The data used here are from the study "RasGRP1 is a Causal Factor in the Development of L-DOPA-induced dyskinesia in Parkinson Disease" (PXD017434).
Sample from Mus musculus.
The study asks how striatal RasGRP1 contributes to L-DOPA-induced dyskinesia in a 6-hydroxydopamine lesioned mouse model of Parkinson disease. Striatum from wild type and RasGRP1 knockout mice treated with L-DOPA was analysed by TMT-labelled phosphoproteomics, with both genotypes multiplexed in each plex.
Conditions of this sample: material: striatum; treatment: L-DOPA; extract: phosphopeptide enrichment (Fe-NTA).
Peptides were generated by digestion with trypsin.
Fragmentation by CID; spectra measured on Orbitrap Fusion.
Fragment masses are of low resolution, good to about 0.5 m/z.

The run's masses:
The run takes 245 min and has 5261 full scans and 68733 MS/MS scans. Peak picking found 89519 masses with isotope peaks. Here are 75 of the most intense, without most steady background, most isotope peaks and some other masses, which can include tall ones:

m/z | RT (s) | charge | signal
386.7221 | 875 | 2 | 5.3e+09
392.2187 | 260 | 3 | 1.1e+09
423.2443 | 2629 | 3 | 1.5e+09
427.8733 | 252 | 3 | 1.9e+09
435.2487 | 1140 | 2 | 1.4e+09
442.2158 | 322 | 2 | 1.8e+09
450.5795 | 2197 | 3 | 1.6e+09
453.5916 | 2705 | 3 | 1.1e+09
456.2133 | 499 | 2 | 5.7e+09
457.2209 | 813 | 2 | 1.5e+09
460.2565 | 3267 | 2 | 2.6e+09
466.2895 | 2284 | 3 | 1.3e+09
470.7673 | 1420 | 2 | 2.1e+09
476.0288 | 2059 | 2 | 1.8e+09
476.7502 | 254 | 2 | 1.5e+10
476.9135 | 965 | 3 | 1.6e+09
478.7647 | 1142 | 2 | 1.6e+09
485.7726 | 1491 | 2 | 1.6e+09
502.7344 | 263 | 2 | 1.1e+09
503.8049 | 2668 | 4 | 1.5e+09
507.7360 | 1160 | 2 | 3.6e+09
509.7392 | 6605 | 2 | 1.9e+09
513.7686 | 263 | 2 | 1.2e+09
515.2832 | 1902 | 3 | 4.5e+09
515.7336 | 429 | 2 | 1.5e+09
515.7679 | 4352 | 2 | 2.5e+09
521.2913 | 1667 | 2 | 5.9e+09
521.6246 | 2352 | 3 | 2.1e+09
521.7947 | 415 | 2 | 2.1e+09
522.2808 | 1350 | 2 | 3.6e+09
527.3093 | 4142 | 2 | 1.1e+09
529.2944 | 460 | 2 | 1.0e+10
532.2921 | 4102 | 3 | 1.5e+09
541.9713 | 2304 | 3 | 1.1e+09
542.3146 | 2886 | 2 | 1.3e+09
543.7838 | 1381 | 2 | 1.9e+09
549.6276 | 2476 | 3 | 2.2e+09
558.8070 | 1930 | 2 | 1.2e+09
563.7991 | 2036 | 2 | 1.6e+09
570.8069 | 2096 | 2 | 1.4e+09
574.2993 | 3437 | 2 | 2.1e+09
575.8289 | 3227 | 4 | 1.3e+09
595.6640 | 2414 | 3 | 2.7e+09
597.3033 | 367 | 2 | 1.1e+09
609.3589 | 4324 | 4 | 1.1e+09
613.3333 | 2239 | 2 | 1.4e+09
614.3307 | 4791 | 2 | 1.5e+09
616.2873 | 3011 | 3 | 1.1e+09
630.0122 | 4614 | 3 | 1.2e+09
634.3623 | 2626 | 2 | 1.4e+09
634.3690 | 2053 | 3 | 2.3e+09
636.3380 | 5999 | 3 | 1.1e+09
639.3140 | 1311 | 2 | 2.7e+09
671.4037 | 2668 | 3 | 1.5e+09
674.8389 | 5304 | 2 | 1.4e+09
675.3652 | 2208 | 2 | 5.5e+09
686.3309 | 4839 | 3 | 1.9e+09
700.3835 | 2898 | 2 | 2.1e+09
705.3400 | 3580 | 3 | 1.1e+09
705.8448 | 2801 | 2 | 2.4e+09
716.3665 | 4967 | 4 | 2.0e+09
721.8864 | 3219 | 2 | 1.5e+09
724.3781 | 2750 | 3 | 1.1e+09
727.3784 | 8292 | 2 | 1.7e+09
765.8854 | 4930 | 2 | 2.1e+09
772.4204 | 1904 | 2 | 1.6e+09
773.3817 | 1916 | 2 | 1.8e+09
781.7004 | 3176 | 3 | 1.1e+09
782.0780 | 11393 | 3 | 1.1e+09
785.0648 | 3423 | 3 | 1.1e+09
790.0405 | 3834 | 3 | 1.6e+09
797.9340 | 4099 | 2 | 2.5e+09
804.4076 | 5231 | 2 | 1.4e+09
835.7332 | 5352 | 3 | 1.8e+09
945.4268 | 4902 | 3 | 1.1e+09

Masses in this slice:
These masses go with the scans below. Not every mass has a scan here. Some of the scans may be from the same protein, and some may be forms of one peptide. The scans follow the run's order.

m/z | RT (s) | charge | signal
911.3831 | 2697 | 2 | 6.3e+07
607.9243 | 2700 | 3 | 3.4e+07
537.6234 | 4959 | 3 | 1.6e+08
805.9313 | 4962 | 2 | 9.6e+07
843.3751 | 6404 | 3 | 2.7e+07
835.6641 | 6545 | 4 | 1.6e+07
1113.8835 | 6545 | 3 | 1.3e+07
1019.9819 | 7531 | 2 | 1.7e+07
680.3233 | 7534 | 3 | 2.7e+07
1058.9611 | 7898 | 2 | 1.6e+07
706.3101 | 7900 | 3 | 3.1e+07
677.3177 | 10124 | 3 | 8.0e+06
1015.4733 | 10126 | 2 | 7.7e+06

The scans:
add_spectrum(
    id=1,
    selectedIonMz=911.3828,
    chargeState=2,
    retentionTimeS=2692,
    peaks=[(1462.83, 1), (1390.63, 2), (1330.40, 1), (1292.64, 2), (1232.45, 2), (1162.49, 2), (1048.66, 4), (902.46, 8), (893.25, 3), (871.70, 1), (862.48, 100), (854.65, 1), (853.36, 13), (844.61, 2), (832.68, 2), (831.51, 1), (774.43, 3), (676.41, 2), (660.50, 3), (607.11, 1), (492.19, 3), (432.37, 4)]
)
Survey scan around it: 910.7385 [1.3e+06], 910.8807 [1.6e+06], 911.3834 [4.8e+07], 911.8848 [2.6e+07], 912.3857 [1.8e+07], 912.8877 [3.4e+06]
Marked peaks:
m/z 492.19: y4
m/z 774.43: y6 +S(ph)D
m/z 1162.49: y10
m/z 432.37: b2 +(tmt)-SD
m/z 660.50: b4 +VE
m/z 1048.66: b8
m/z 676.41: y6-98
m/z 1292.64: y12-98
m/z 1232.45: b10-98
m/z 1462.83: b12-98
m/z 862.48: p-98^2
m/z 902.46: p-18^2
Proposed peptide: (tmt)-SDVETATDS(ph)DTESR [0.98]
From: Disks large-associated protein 2 (Dlgap2, Q8BJ42)

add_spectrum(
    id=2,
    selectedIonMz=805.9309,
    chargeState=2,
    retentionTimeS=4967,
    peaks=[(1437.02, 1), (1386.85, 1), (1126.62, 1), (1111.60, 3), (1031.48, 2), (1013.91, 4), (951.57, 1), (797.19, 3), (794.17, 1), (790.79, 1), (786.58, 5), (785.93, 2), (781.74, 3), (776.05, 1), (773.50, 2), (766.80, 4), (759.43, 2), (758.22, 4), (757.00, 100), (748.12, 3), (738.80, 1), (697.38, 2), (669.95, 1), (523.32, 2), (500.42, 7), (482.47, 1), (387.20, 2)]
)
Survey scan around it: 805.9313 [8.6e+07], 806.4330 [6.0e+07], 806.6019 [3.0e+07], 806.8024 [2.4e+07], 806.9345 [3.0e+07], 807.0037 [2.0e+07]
Marked peaks:
m/z 387.20: y3 +PDR
m/z 500.42: y4 +L
m/z 1111.60: b5
m/z 1013.91: b5-98
m/z 1126.62: b6-98
m/z 757.00: p-98^2
m/z 797.19: p-18^2
Proposed peptide: (tmt)-EK(tmt)S(ph)LDLPDR [0.99]
From: Disks large-associated protein 2 (Dlgap2, Q8BJ42)

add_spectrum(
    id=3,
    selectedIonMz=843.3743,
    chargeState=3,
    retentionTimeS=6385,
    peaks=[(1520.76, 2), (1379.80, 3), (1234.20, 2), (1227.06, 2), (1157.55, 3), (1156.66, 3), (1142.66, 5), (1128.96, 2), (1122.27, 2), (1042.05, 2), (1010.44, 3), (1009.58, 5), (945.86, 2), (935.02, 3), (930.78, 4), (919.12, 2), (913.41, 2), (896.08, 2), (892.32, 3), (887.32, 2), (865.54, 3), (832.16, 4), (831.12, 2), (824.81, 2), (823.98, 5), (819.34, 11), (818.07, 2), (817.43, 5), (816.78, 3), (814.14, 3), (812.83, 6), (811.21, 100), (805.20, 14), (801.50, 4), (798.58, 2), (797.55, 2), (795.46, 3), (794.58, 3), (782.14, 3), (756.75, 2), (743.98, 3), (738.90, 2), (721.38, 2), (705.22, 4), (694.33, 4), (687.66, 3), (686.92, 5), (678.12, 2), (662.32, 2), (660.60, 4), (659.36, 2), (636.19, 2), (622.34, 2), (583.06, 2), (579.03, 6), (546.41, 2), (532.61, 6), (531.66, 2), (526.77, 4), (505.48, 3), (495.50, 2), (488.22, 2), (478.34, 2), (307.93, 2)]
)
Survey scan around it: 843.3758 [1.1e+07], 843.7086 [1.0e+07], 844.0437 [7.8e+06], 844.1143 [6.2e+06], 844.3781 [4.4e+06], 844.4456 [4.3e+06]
Marked peaks:
m/z 660.60: y5
m/z 797.55: y6 +H
m/z 1009.58: y8 +PD
m/z 505.48: y8^2
m/z 935.02: b14^2
m/z 546.41: b3-98
m/z 817.43: b13-98^2
m/z 811.21: p-98^3
m/z 1010.44: y8 13C
Proposed peptide: (tmt)-C(cam)S(ph)SIGVQDSEFPDHQPYPR [0.50]; else (tmt)-C(cam)SS(ph)IGVQDSEFPDHQPYPR [0.50]
From: Disks large-associated protein 2 (Dlgap2, Q8BJ42)

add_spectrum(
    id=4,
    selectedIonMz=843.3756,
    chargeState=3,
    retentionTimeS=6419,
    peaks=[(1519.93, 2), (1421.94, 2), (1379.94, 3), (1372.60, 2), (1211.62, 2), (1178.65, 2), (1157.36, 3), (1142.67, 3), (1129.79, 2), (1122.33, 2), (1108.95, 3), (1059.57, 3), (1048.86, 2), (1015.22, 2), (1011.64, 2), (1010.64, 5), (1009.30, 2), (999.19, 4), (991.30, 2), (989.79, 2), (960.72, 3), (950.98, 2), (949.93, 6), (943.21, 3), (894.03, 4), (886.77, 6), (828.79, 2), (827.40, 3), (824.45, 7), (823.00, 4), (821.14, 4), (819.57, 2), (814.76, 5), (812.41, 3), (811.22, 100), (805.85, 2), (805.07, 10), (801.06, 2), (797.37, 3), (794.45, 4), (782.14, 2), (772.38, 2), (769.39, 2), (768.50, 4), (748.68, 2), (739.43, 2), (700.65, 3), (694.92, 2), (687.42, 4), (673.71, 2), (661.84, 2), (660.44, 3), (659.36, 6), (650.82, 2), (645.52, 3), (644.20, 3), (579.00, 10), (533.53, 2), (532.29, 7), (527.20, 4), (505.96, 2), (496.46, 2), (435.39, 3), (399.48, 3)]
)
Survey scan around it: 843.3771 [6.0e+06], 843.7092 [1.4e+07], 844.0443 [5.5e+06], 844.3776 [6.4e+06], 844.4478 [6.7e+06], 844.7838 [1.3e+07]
Marked peaks:
m/z 435.39: y3 +YPR
m/z 532.29: y4 +P
m/z 797.37: y6 +HQ
m/z 579.00: y9^2 +FPD
m/z 644.20: b3 +(tmt)-C(cam)S(ph)S
m/z 659.36: b4-98
m/z 949.93: b15-98^2
Proposed peptide: (tmt)-C(cam)S(ph)SIGVQDSEFPDHQPYPR [0.60]; else (tmt)-C(cam)SS(ph)IGVQDSEFPDHQPYPR [0.40]
From: Disks large-associated protein 2 (Dlgap2, Q8BJ42)

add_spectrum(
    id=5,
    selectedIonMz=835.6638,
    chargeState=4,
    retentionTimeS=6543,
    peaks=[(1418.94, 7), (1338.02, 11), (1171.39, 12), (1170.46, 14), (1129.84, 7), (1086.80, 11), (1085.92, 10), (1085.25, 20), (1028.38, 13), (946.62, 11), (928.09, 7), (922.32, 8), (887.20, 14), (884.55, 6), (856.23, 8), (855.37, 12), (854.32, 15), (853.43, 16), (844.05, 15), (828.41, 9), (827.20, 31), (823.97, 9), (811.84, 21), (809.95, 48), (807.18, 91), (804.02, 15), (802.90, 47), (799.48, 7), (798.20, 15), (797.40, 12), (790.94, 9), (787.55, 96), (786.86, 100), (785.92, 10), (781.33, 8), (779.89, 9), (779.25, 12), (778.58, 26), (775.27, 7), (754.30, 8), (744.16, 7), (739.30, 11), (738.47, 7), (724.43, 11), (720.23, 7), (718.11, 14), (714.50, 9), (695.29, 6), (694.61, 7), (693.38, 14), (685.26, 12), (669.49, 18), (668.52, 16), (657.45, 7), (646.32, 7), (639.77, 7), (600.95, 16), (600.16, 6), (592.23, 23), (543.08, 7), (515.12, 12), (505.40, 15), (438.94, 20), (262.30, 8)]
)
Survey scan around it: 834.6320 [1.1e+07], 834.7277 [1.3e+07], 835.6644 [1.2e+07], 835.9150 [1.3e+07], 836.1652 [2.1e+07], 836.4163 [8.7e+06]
Marked peaks:
m/z 262.30: y2 +SR
m/z 505.40: y4 +QD
m/z 668.52: y5 +Y
m/z 739.30: y6 +A
m/z 1170.46: y10
m/z 438.94: b4^2
m/z 1086.80: b6 +PL
m/z 744.16: b10^2
m/z 779.89: b11^2 +A
m/z 887.20: b13^2 +QS
m/z 1085.92: b16^2 +S(ph)TE
m/z 775.27: y13-18^2
m/z 1171.39: y10 13C
Proposed peptide: (tmt)-TTSK(tmt)PLISVTAQSS(ph)TESTQDAYQDSR [0.50]; else (tmt)-TTSK(tmt)PLISVTAQSST(ph)ESTQDAYQDSR [0.25]; else (tmt)-TTSK(tmt)PLISVTAQS(ph)STESTQDAYQDSR [0.10]; else (tmt)-TTSK(tmt)PLISVTAQSSTES(ph)TQDAYQDSR [0.05]
From: Disks large-associated protein 2 (Dlgap2, Q8BJ42)

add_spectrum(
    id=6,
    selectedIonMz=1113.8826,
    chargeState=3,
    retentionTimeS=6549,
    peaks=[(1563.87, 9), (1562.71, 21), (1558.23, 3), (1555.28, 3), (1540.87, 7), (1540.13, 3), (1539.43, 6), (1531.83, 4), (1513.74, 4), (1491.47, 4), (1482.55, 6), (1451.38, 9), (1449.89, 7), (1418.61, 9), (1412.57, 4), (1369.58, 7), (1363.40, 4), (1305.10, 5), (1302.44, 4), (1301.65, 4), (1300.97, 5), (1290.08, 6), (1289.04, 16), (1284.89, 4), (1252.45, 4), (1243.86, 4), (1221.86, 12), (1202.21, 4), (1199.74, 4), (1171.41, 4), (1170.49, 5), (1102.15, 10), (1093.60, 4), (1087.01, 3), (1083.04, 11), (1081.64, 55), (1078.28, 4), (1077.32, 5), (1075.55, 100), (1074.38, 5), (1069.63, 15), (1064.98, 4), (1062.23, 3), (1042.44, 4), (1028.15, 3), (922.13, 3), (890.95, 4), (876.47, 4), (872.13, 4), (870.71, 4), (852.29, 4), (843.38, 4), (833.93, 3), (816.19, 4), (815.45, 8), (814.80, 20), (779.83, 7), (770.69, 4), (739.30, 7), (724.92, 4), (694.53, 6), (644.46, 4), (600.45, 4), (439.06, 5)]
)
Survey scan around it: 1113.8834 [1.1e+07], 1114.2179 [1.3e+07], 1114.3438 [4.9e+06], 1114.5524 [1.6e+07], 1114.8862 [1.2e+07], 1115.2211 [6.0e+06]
Marked peaks:
m/z 739.30: y6
m/z 1170.49: y10
m/z 876.47: b4
m/z 1199.74: b7 +PLI
m/z 1243.86: b19^2
m/z 1418.61: b22^2 +DAY
m/z 1069.63: b6-17
m/z 1540.87: b11-17
m/z 1252.45: b20-98^2
m/z 1081.64: p-98^3
m/z 1171.41: y10 13C
Proposed peptide: (tmt)-TTSK(tmt)PLISVTAQSS(ph)TESTQDAYQDSR [0.30]; else (tmt)-TTSK(tmt)PLISVTAQS(ph)STESTQDAYQDSR [0.25]; else (tmt)-TTSK(tmt)PLISVTAQSST(ph)ESTQDAYQDSR [0.20]; else (tmt)-TTSK(tmt)PLISVTAQSSTES(ph)TQDAYQDSR [0.10]
From: Disks large-associated protein 2 (Dlgap2, Q8BJ42), if the peptide is right

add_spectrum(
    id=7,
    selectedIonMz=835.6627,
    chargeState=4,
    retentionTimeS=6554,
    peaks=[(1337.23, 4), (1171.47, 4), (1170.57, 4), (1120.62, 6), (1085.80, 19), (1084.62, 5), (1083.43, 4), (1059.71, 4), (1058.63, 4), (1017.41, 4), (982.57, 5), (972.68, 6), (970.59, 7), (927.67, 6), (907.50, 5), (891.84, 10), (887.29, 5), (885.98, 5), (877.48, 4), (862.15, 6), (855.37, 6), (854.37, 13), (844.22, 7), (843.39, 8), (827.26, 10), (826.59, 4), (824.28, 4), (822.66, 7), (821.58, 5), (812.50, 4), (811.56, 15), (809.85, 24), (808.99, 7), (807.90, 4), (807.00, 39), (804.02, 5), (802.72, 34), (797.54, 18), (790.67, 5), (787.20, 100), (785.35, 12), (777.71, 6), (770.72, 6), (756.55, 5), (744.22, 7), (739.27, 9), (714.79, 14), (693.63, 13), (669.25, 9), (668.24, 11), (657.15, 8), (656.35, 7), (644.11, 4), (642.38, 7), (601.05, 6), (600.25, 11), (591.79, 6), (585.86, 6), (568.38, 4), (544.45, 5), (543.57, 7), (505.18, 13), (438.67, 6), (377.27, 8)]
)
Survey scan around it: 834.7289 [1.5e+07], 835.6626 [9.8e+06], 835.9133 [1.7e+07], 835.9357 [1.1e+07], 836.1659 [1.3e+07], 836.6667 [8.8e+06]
Marked peaks:
m/z 377.27: y3 +DSR
m/z 505.18: y4 +Q
m/z 668.24: y5 +Y
m/z 739.27: y6 +A
m/z 854.37: y7 +D
m/z 1083.43: y9 +TQ
m/z 891.84: y15^2
m/z 600.25: b7^2
m/z 693.63: b9^2 +SV
m/z 970.59: b14^2
m/z 1085.80: b16^2 +TE
m/z 1058.63: a6
m/z 811.56: p-98^4
m/z 855.37: y7 13C
Proposed peptide: (tmt)-TTSK(tmt)PLISVTAQSS(ph)TESTQDAYQDSR [0.50]; else (tmt)-TTSK(tmt)PLISVTAQS(ph)STESTQDAYQDSR [0.20]; else (tmt)-TTSK(tmt)PLISVTAQSST(ph)ESTQDAYQDSR [0.15]; else (tmt)-TTSK(tmt)PLISVT(ph)AQSSTESTQDAYQDSR [0.05]
From: Disks large-associated protein 2 (Dlgap2, Q8BJ42)

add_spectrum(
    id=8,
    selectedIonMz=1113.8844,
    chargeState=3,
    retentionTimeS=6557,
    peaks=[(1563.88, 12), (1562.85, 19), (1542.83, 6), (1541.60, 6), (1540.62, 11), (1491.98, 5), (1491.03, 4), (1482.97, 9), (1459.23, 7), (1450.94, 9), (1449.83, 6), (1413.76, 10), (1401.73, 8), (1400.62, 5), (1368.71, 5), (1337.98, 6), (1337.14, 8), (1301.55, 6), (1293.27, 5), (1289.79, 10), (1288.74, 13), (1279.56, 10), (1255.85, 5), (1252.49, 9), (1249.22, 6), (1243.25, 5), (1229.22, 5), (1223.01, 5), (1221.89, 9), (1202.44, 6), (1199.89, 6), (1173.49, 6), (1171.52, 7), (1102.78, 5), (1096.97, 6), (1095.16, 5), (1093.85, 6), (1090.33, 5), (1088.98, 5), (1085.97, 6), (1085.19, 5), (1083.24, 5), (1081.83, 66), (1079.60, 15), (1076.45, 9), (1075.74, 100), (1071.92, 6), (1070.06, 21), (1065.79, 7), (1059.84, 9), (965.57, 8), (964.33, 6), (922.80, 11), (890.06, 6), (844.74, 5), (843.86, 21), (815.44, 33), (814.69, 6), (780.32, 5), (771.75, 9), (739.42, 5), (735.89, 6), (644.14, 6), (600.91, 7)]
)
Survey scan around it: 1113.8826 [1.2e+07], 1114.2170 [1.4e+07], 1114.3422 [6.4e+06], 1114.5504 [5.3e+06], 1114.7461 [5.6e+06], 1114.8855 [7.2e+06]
Marked peaks:
m/z 739.42: y6
m/z 1400.62: y12
m/z 1199.89: b7
m/z 843.86: b12^2
m/z 1337.14: b21^2
m/z 1076.45: b16-18^2
m/z 1252.49: b20-98^2
m/z 1491.03: b24-98^2
Proposed peptide: (tmt)-TTSK(tmt)PLISVTAQSS(ph)TESTQDAYQDSR [0.35]; else (tmt)-TTSK(tmt)PLISVTAQS(ph)STESTQDAYQDSR [0.15]; else (tmt)-TTSK(tmt)PLISVTAQSSTES(ph)TQDAYQDSR [0.15]; else (tmt)-TTSK(tmt)PLISVTAQSSTEST(ph)QDAYQDSR [0.10]
From: Disks large-associated protein 2 (Dlgap2, Q8BJ42), if the peptide is right

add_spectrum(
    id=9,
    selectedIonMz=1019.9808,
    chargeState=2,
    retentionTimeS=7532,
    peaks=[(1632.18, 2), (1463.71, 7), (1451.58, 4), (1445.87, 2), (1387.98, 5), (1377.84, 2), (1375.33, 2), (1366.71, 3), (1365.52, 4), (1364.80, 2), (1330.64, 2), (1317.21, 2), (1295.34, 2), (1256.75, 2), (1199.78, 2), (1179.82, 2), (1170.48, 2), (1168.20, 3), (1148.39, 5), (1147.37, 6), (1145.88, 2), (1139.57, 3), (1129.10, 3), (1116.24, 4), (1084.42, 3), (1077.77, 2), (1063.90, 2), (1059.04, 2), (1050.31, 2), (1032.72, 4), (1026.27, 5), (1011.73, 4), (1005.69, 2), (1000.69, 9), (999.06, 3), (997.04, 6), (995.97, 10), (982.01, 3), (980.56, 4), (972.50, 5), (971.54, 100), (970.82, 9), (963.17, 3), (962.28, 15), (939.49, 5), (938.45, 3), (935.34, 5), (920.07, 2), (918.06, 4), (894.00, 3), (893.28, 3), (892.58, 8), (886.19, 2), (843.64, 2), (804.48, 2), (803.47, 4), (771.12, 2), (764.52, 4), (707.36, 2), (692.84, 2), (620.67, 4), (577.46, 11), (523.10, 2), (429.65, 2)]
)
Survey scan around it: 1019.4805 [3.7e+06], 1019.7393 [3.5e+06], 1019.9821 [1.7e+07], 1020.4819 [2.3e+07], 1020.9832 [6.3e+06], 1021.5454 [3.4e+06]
Marked peaks:
m/z 577.46: y3 +SNK(tmt)
m/z 892.58: y6 +SLD
m/z 1032.72: b7
m/z 1147.37: b8 +D
m/z 803.47: b6-98
m/z 1330.64: b10-17
m/z 1364.80: b11-98
m/z 1451.58: b12-98
m/z 970.82: p-98^2
m/z 804.48: b6-98 13C
m/z 1148.39: b8 13C
Proposed peptide: (tmt)-GGLYNS(ph)MDSLDSNK(tmt) [0.80]; else (tmt)-GGLYNSMDS(ph)LDSNK(tmt) [0.05]
From: Disks large-associated protein 2 (Dlgap2, Q8BJ42)

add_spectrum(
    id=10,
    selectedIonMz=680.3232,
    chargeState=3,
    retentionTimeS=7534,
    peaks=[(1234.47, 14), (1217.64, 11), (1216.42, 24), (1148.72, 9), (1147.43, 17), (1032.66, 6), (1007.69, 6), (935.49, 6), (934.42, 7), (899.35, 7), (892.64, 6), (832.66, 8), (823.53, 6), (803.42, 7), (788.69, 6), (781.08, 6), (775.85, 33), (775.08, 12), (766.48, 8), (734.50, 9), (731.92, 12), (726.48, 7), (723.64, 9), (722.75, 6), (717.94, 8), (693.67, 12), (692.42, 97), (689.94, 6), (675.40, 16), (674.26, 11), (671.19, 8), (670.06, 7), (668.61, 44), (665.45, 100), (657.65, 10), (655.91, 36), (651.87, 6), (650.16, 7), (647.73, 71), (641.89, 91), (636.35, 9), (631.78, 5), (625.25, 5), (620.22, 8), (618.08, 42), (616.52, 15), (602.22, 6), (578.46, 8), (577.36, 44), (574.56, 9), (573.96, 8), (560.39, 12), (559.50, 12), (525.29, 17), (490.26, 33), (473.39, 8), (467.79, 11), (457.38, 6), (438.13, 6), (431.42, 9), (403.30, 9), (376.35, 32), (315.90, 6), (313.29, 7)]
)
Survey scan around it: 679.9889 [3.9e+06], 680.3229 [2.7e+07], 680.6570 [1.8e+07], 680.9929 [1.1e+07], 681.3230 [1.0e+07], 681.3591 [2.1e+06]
Marked peaks:
m/z 376.35: y1 +K(tmt)
m/z 490.26: y2 +N
m/z 577.36: y3 +S
m/z 692.42: y4 +D
m/z 403.30: y5^2 +L
m/z 457.38: b3 +(tmt)-GGL
m/z 620.22: b4 +Y
m/z 734.50: b5 +N
m/z 1147.43: b8 +S(ph)MD
m/z 574.56: b8^2
m/z 1234.47: b9 +S
m/z 618.08: b9^2
m/z 731.92: b11^2 +LD
m/z 560.39: y3-17
m/z 675.40: y4-17
m/z 803.42: b6-98
m/z 934.42: b7-98
m/z 467.79: b7-98^2
m/z 525.29: b8-98^2
m/z 625.25: b10-98^2
m/z 665.45: b10-18^2
m/z 722.75: b11-18^2
m/z 726.48: b12-98^2
m/z 766.48: b12-18^2
m/z 647.73: p-98^3
m/z 578.46: y3 13C
Proposed peptide: (tmt)-GGLYNS(ph)MDSLDSNK(tmt) [0.99]
From: Disks large-associated protein 2 (Dlgap2, Q8BJ42)

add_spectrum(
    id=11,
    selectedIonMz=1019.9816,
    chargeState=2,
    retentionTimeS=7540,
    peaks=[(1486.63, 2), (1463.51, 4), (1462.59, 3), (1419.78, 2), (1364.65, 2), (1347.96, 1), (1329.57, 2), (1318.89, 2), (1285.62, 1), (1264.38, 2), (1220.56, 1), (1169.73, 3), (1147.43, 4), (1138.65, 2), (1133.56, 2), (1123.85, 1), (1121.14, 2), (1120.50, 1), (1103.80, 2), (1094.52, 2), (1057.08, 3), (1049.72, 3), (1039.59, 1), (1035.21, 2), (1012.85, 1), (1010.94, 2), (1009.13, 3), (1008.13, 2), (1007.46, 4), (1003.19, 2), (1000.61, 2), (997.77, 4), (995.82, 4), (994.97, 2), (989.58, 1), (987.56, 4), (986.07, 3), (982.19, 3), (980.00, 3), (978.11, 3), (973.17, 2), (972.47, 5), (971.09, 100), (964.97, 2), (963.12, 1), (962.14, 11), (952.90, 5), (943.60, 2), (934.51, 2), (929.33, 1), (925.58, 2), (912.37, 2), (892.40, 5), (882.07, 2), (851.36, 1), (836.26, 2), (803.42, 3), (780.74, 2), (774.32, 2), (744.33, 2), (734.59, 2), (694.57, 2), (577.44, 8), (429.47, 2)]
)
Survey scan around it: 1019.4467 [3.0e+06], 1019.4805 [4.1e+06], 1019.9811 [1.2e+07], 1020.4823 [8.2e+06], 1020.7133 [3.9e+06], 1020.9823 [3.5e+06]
Marked peaks:
m/z 577.44: y3 +SNK(tmt)
m/z 892.40: y6 +SLD
m/z 1007.46: y7 +D
m/z 1138.65: y8 +M
m/z 1147.43: b8
m/z 1462.59: b11 +SLD
m/z 803.42: b6-98
m/z 934.51: b7-98
m/z 1364.65: b11-98
m/z 971.09: p-98^2
m/z 1010.94: p-18^2
Proposed peptide: (tmt)-GGLYNS(ph)MDSLDSNK(tmt) [0.99]
From: Disks large-associated protein 2 (Dlgap2, Q8BJ42)

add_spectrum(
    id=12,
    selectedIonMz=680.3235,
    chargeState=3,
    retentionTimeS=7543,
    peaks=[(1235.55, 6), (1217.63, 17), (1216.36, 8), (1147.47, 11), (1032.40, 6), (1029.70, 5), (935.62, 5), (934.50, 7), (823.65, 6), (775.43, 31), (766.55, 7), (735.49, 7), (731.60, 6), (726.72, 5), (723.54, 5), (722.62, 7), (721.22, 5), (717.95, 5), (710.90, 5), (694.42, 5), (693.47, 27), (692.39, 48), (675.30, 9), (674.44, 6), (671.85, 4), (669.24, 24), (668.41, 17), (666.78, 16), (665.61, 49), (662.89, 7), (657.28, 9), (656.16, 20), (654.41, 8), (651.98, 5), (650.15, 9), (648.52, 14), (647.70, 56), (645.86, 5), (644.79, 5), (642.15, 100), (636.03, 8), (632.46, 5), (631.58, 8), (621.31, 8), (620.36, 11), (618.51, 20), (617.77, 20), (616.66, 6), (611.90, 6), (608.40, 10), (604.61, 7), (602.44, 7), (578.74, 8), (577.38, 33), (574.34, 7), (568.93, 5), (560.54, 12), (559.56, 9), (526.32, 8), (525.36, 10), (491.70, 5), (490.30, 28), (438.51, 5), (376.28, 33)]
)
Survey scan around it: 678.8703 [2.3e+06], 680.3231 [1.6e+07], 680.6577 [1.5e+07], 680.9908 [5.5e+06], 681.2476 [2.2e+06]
The same precursor as scan 10 and at about the same time. The peaks in common include that scan's b4, b8, b8^2, b9^2, y1, y2, y3 and y4.
Marked peaks:
m/z 376.28: y1 +K(tmt)
m/z 490.30: y2 +N
m/z 577.38: y3 +S
m/z 692.39: y4 +D
m/z 620.36: b4
m/z 1032.40: b7 +NS(ph)M
m/z 1147.47: b8 +D
m/z 574.34: b8^2
m/z 617.77: b9^2 +S
m/z 775.43: b12^2 +LDS
m/z 675.30: y4-17
m/z 602.44: b4-18
m/z 934.50: b7-98
m/z 525.36: b8-98^2
m/z 568.93: b9-98^2
m/z 665.61: b10-18^2
m/z 647.70: p-98^3
m/z 693.47: y4 13C
m/z 935.62: b7-98 13C
Proposed peptide: (tmt)-GGLYNS(ph)MDSLDSNK(tmt) [0.95]
From: Disks large-associated protein 2 (Dlgap2, Q8BJ42)

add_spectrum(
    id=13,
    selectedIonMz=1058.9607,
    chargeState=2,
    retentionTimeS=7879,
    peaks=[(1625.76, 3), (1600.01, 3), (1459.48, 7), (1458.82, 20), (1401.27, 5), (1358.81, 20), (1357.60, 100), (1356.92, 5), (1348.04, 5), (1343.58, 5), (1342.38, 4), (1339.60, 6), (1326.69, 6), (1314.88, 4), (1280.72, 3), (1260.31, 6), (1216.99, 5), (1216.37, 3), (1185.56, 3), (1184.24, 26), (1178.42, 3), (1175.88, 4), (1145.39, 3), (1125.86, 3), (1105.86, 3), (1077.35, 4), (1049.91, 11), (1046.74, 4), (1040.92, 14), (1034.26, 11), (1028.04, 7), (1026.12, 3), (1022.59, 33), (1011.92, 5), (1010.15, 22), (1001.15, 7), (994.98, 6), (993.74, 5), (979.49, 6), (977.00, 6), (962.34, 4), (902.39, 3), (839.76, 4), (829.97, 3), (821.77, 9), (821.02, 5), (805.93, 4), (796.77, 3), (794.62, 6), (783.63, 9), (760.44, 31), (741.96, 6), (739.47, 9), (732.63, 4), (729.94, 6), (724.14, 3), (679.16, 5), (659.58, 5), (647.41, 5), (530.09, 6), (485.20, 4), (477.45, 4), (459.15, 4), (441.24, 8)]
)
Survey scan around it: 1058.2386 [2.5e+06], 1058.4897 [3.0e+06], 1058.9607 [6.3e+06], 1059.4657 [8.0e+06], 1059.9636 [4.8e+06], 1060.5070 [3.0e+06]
Marked peaks:
m/z 739.47: y4
m/z 1022.59: y7 +PGE
m/z 1357.60: y10 +PGT(ph)
m/z 1458.82: y11 +T
m/z 729.94: y11^2
m/z 794.62: y12^2 +E
m/z 829.97: y13^2 +A
m/z 459.15: b4
m/z 530.09: b5 +A
m/z 760.44: b7 +ET
m/z 1185.56: y8-18
m/z 1339.60: y10-18
m/z 441.24: b4-18
m/z 1077.35: b10-18
m/z 1280.72: b13-98
m/z 1010.15: p-98^2
m/z 1049.91: p-18^2
Proposed peptide: (ac)-AESEAETPGT(ph)PGEFESK(tmt) [0.99]
From: Sulfotransferase 4A1 (Sult4a1, P63046)

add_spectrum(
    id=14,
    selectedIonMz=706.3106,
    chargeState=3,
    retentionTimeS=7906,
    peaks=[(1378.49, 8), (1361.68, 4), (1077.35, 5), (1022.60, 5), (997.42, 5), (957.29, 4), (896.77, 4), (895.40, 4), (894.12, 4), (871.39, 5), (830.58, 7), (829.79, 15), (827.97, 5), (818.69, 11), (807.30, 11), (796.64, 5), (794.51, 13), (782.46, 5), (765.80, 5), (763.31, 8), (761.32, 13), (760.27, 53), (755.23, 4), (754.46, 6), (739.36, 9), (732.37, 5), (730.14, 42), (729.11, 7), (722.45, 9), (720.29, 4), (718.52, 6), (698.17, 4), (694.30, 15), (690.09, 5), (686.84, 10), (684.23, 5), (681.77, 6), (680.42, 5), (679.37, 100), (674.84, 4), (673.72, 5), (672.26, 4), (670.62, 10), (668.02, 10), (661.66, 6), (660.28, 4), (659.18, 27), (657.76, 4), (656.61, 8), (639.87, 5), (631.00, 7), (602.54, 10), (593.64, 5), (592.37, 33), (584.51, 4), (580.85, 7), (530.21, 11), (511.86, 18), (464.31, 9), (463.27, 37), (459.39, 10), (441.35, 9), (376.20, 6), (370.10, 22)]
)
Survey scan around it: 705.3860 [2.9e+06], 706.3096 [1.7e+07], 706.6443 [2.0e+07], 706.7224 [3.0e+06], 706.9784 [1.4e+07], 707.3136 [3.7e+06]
Same neutral mass as scan 13, in a different charge state and at about the same time. Recurring here: that scan's b5, b7, y4, y7, y11^2, y12^2 and y13^2.
Marked peaks:
m/z 376.20: y1 +K(tmt)
m/z 463.27: y2 +S
m/z 592.37: y3 +E
m/z 739.36: y4 +F
m/z 370.10: y4^2
m/z 1022.60: y7 +PGE
m/z 511.86: y7^2
m/z 602.54: y8^2 +T(ph)
m/z 631.00: y9^2 +G
m/z 679.37: y10^2 +P
m/z 730.14: y11^2 +T
m/z 794.51: y12^2 +E
m/z 829.79: y13^2 +A
m/z 530.21: b5
m/z 659.18: b6 +E
m/z 760.27: b7 +T
m/z 1378.49: b13
m/z 763.31: b14^2 +F
m/z 827.97: b15^2 +E
m/z 871.39: b16^2 +S
m/z 722.45: y4-17
m/z 997.42: b10-98
m/z 1077.35: b10-18
m/z 818.69: b15-18^2
m/z 464.31: y2 13C
m/z 660.28: b6 13C
m/z 761.32: b7 13C
Proposed peptide: (ac)-AESEAETPGT(ph)PGEFESK(tmt) [0.99]
From: Sulfotransferase 4A1 (Sult4a1, P63046)

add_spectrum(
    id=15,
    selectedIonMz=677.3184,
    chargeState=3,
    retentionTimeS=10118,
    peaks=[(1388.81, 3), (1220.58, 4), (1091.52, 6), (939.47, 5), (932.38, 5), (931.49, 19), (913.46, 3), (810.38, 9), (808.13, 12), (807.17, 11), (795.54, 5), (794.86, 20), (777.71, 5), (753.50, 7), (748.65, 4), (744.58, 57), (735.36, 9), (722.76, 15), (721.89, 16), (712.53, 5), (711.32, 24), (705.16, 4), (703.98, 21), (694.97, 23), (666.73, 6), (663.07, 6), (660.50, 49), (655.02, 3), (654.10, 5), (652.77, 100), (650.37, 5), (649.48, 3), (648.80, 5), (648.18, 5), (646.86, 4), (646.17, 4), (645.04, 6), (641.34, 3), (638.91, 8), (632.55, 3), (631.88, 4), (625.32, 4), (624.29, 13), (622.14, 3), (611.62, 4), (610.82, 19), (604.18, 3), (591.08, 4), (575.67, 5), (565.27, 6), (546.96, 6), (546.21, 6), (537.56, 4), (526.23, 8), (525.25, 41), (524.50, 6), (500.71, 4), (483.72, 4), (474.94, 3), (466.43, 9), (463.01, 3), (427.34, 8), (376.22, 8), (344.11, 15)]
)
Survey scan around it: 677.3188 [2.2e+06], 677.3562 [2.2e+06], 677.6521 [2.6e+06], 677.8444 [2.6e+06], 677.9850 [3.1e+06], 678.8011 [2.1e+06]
Marked peaks:
m/z 376.22: y1 +K(tmt)
m/z 711.32: y4 +ATY
m/z 810.38: y5 +V
m/z 610.82: b7^2
m/z 660.50: b8^2 +V
m/z 646.86: b9-98^2
Proposed peptide: (tmt)-QRS(ph)QS(ph)EDVATYK(tmt) [0.98]
From: Histone acetyltransferase KAT2A (Kat2a, Q9JHD2)

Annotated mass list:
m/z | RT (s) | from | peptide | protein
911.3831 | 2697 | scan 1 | (tmt)-SDVETATDS(ph)DTESR | Dlgap2
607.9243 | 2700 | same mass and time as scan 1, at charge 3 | (tmt)-SDVETATDS(ph)DTESR | Dlgap2
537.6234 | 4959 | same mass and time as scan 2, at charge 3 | (tmt)-EK(tmt)S(ph)LDLPDR | Dlgap2
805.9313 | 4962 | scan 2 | (tmt)-EK(tmt)S(ph)LDLPDR | Dlgap2
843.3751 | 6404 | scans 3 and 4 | (tmt)-C(cam)S(ph)SIGVQDSEFPDHQPYPR (site uncertain) | Dlgap2
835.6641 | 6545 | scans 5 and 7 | (tmt)-TTSK(tmt)PLISVTAQSS(ph)TESTQDAYQDSR (site uncertain) | Dlgap2
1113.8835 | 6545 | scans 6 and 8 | (tmt)-TTSK(tmt)PLISVTAQSS(ph)TESTQDAYQDSR (only a guess) | Dlgap2, if the peptide is right
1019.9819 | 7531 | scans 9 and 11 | (tmt)-GGLYNS(ph)MDSLDSNK(tmt) | Dlgap2
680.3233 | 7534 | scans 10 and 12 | (tmt)-GGLYNS(ph)MDSLDSNK(tmt) | Dlgap2
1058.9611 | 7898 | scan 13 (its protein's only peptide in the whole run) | (ac)-AESEAETPGT(ph)PGEFESK(tmt) | Sult4a1 (rests on one peptide)
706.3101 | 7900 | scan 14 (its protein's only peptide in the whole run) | (ac)-AESEAETPGT(ph)PGEFESK(tmt) | Sult4a1 (rests on one peptide)
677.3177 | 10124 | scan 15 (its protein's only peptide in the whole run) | (tmt)-QRS(ph)QS(ph)EDVATYK(tmt) | Kat2a (rests on one peptide)
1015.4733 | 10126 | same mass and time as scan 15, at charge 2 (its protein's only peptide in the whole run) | (tmt)-QRS(ph)QS(ph)EDVATYK(tmt) | Kat2a (rests on one peptide)

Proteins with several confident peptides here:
- Scans 1, 2, 3, 4, 5, 7, 9, 10, 11 and 12: 5 peptides of Disks large-associated protein 2 (Dlgap2, Q8BJ42). These scans cover residues 624-649, 662-675, 718-750 and 1010-1018 of its 1059 residues. Scans 6 and 8 may belong here too.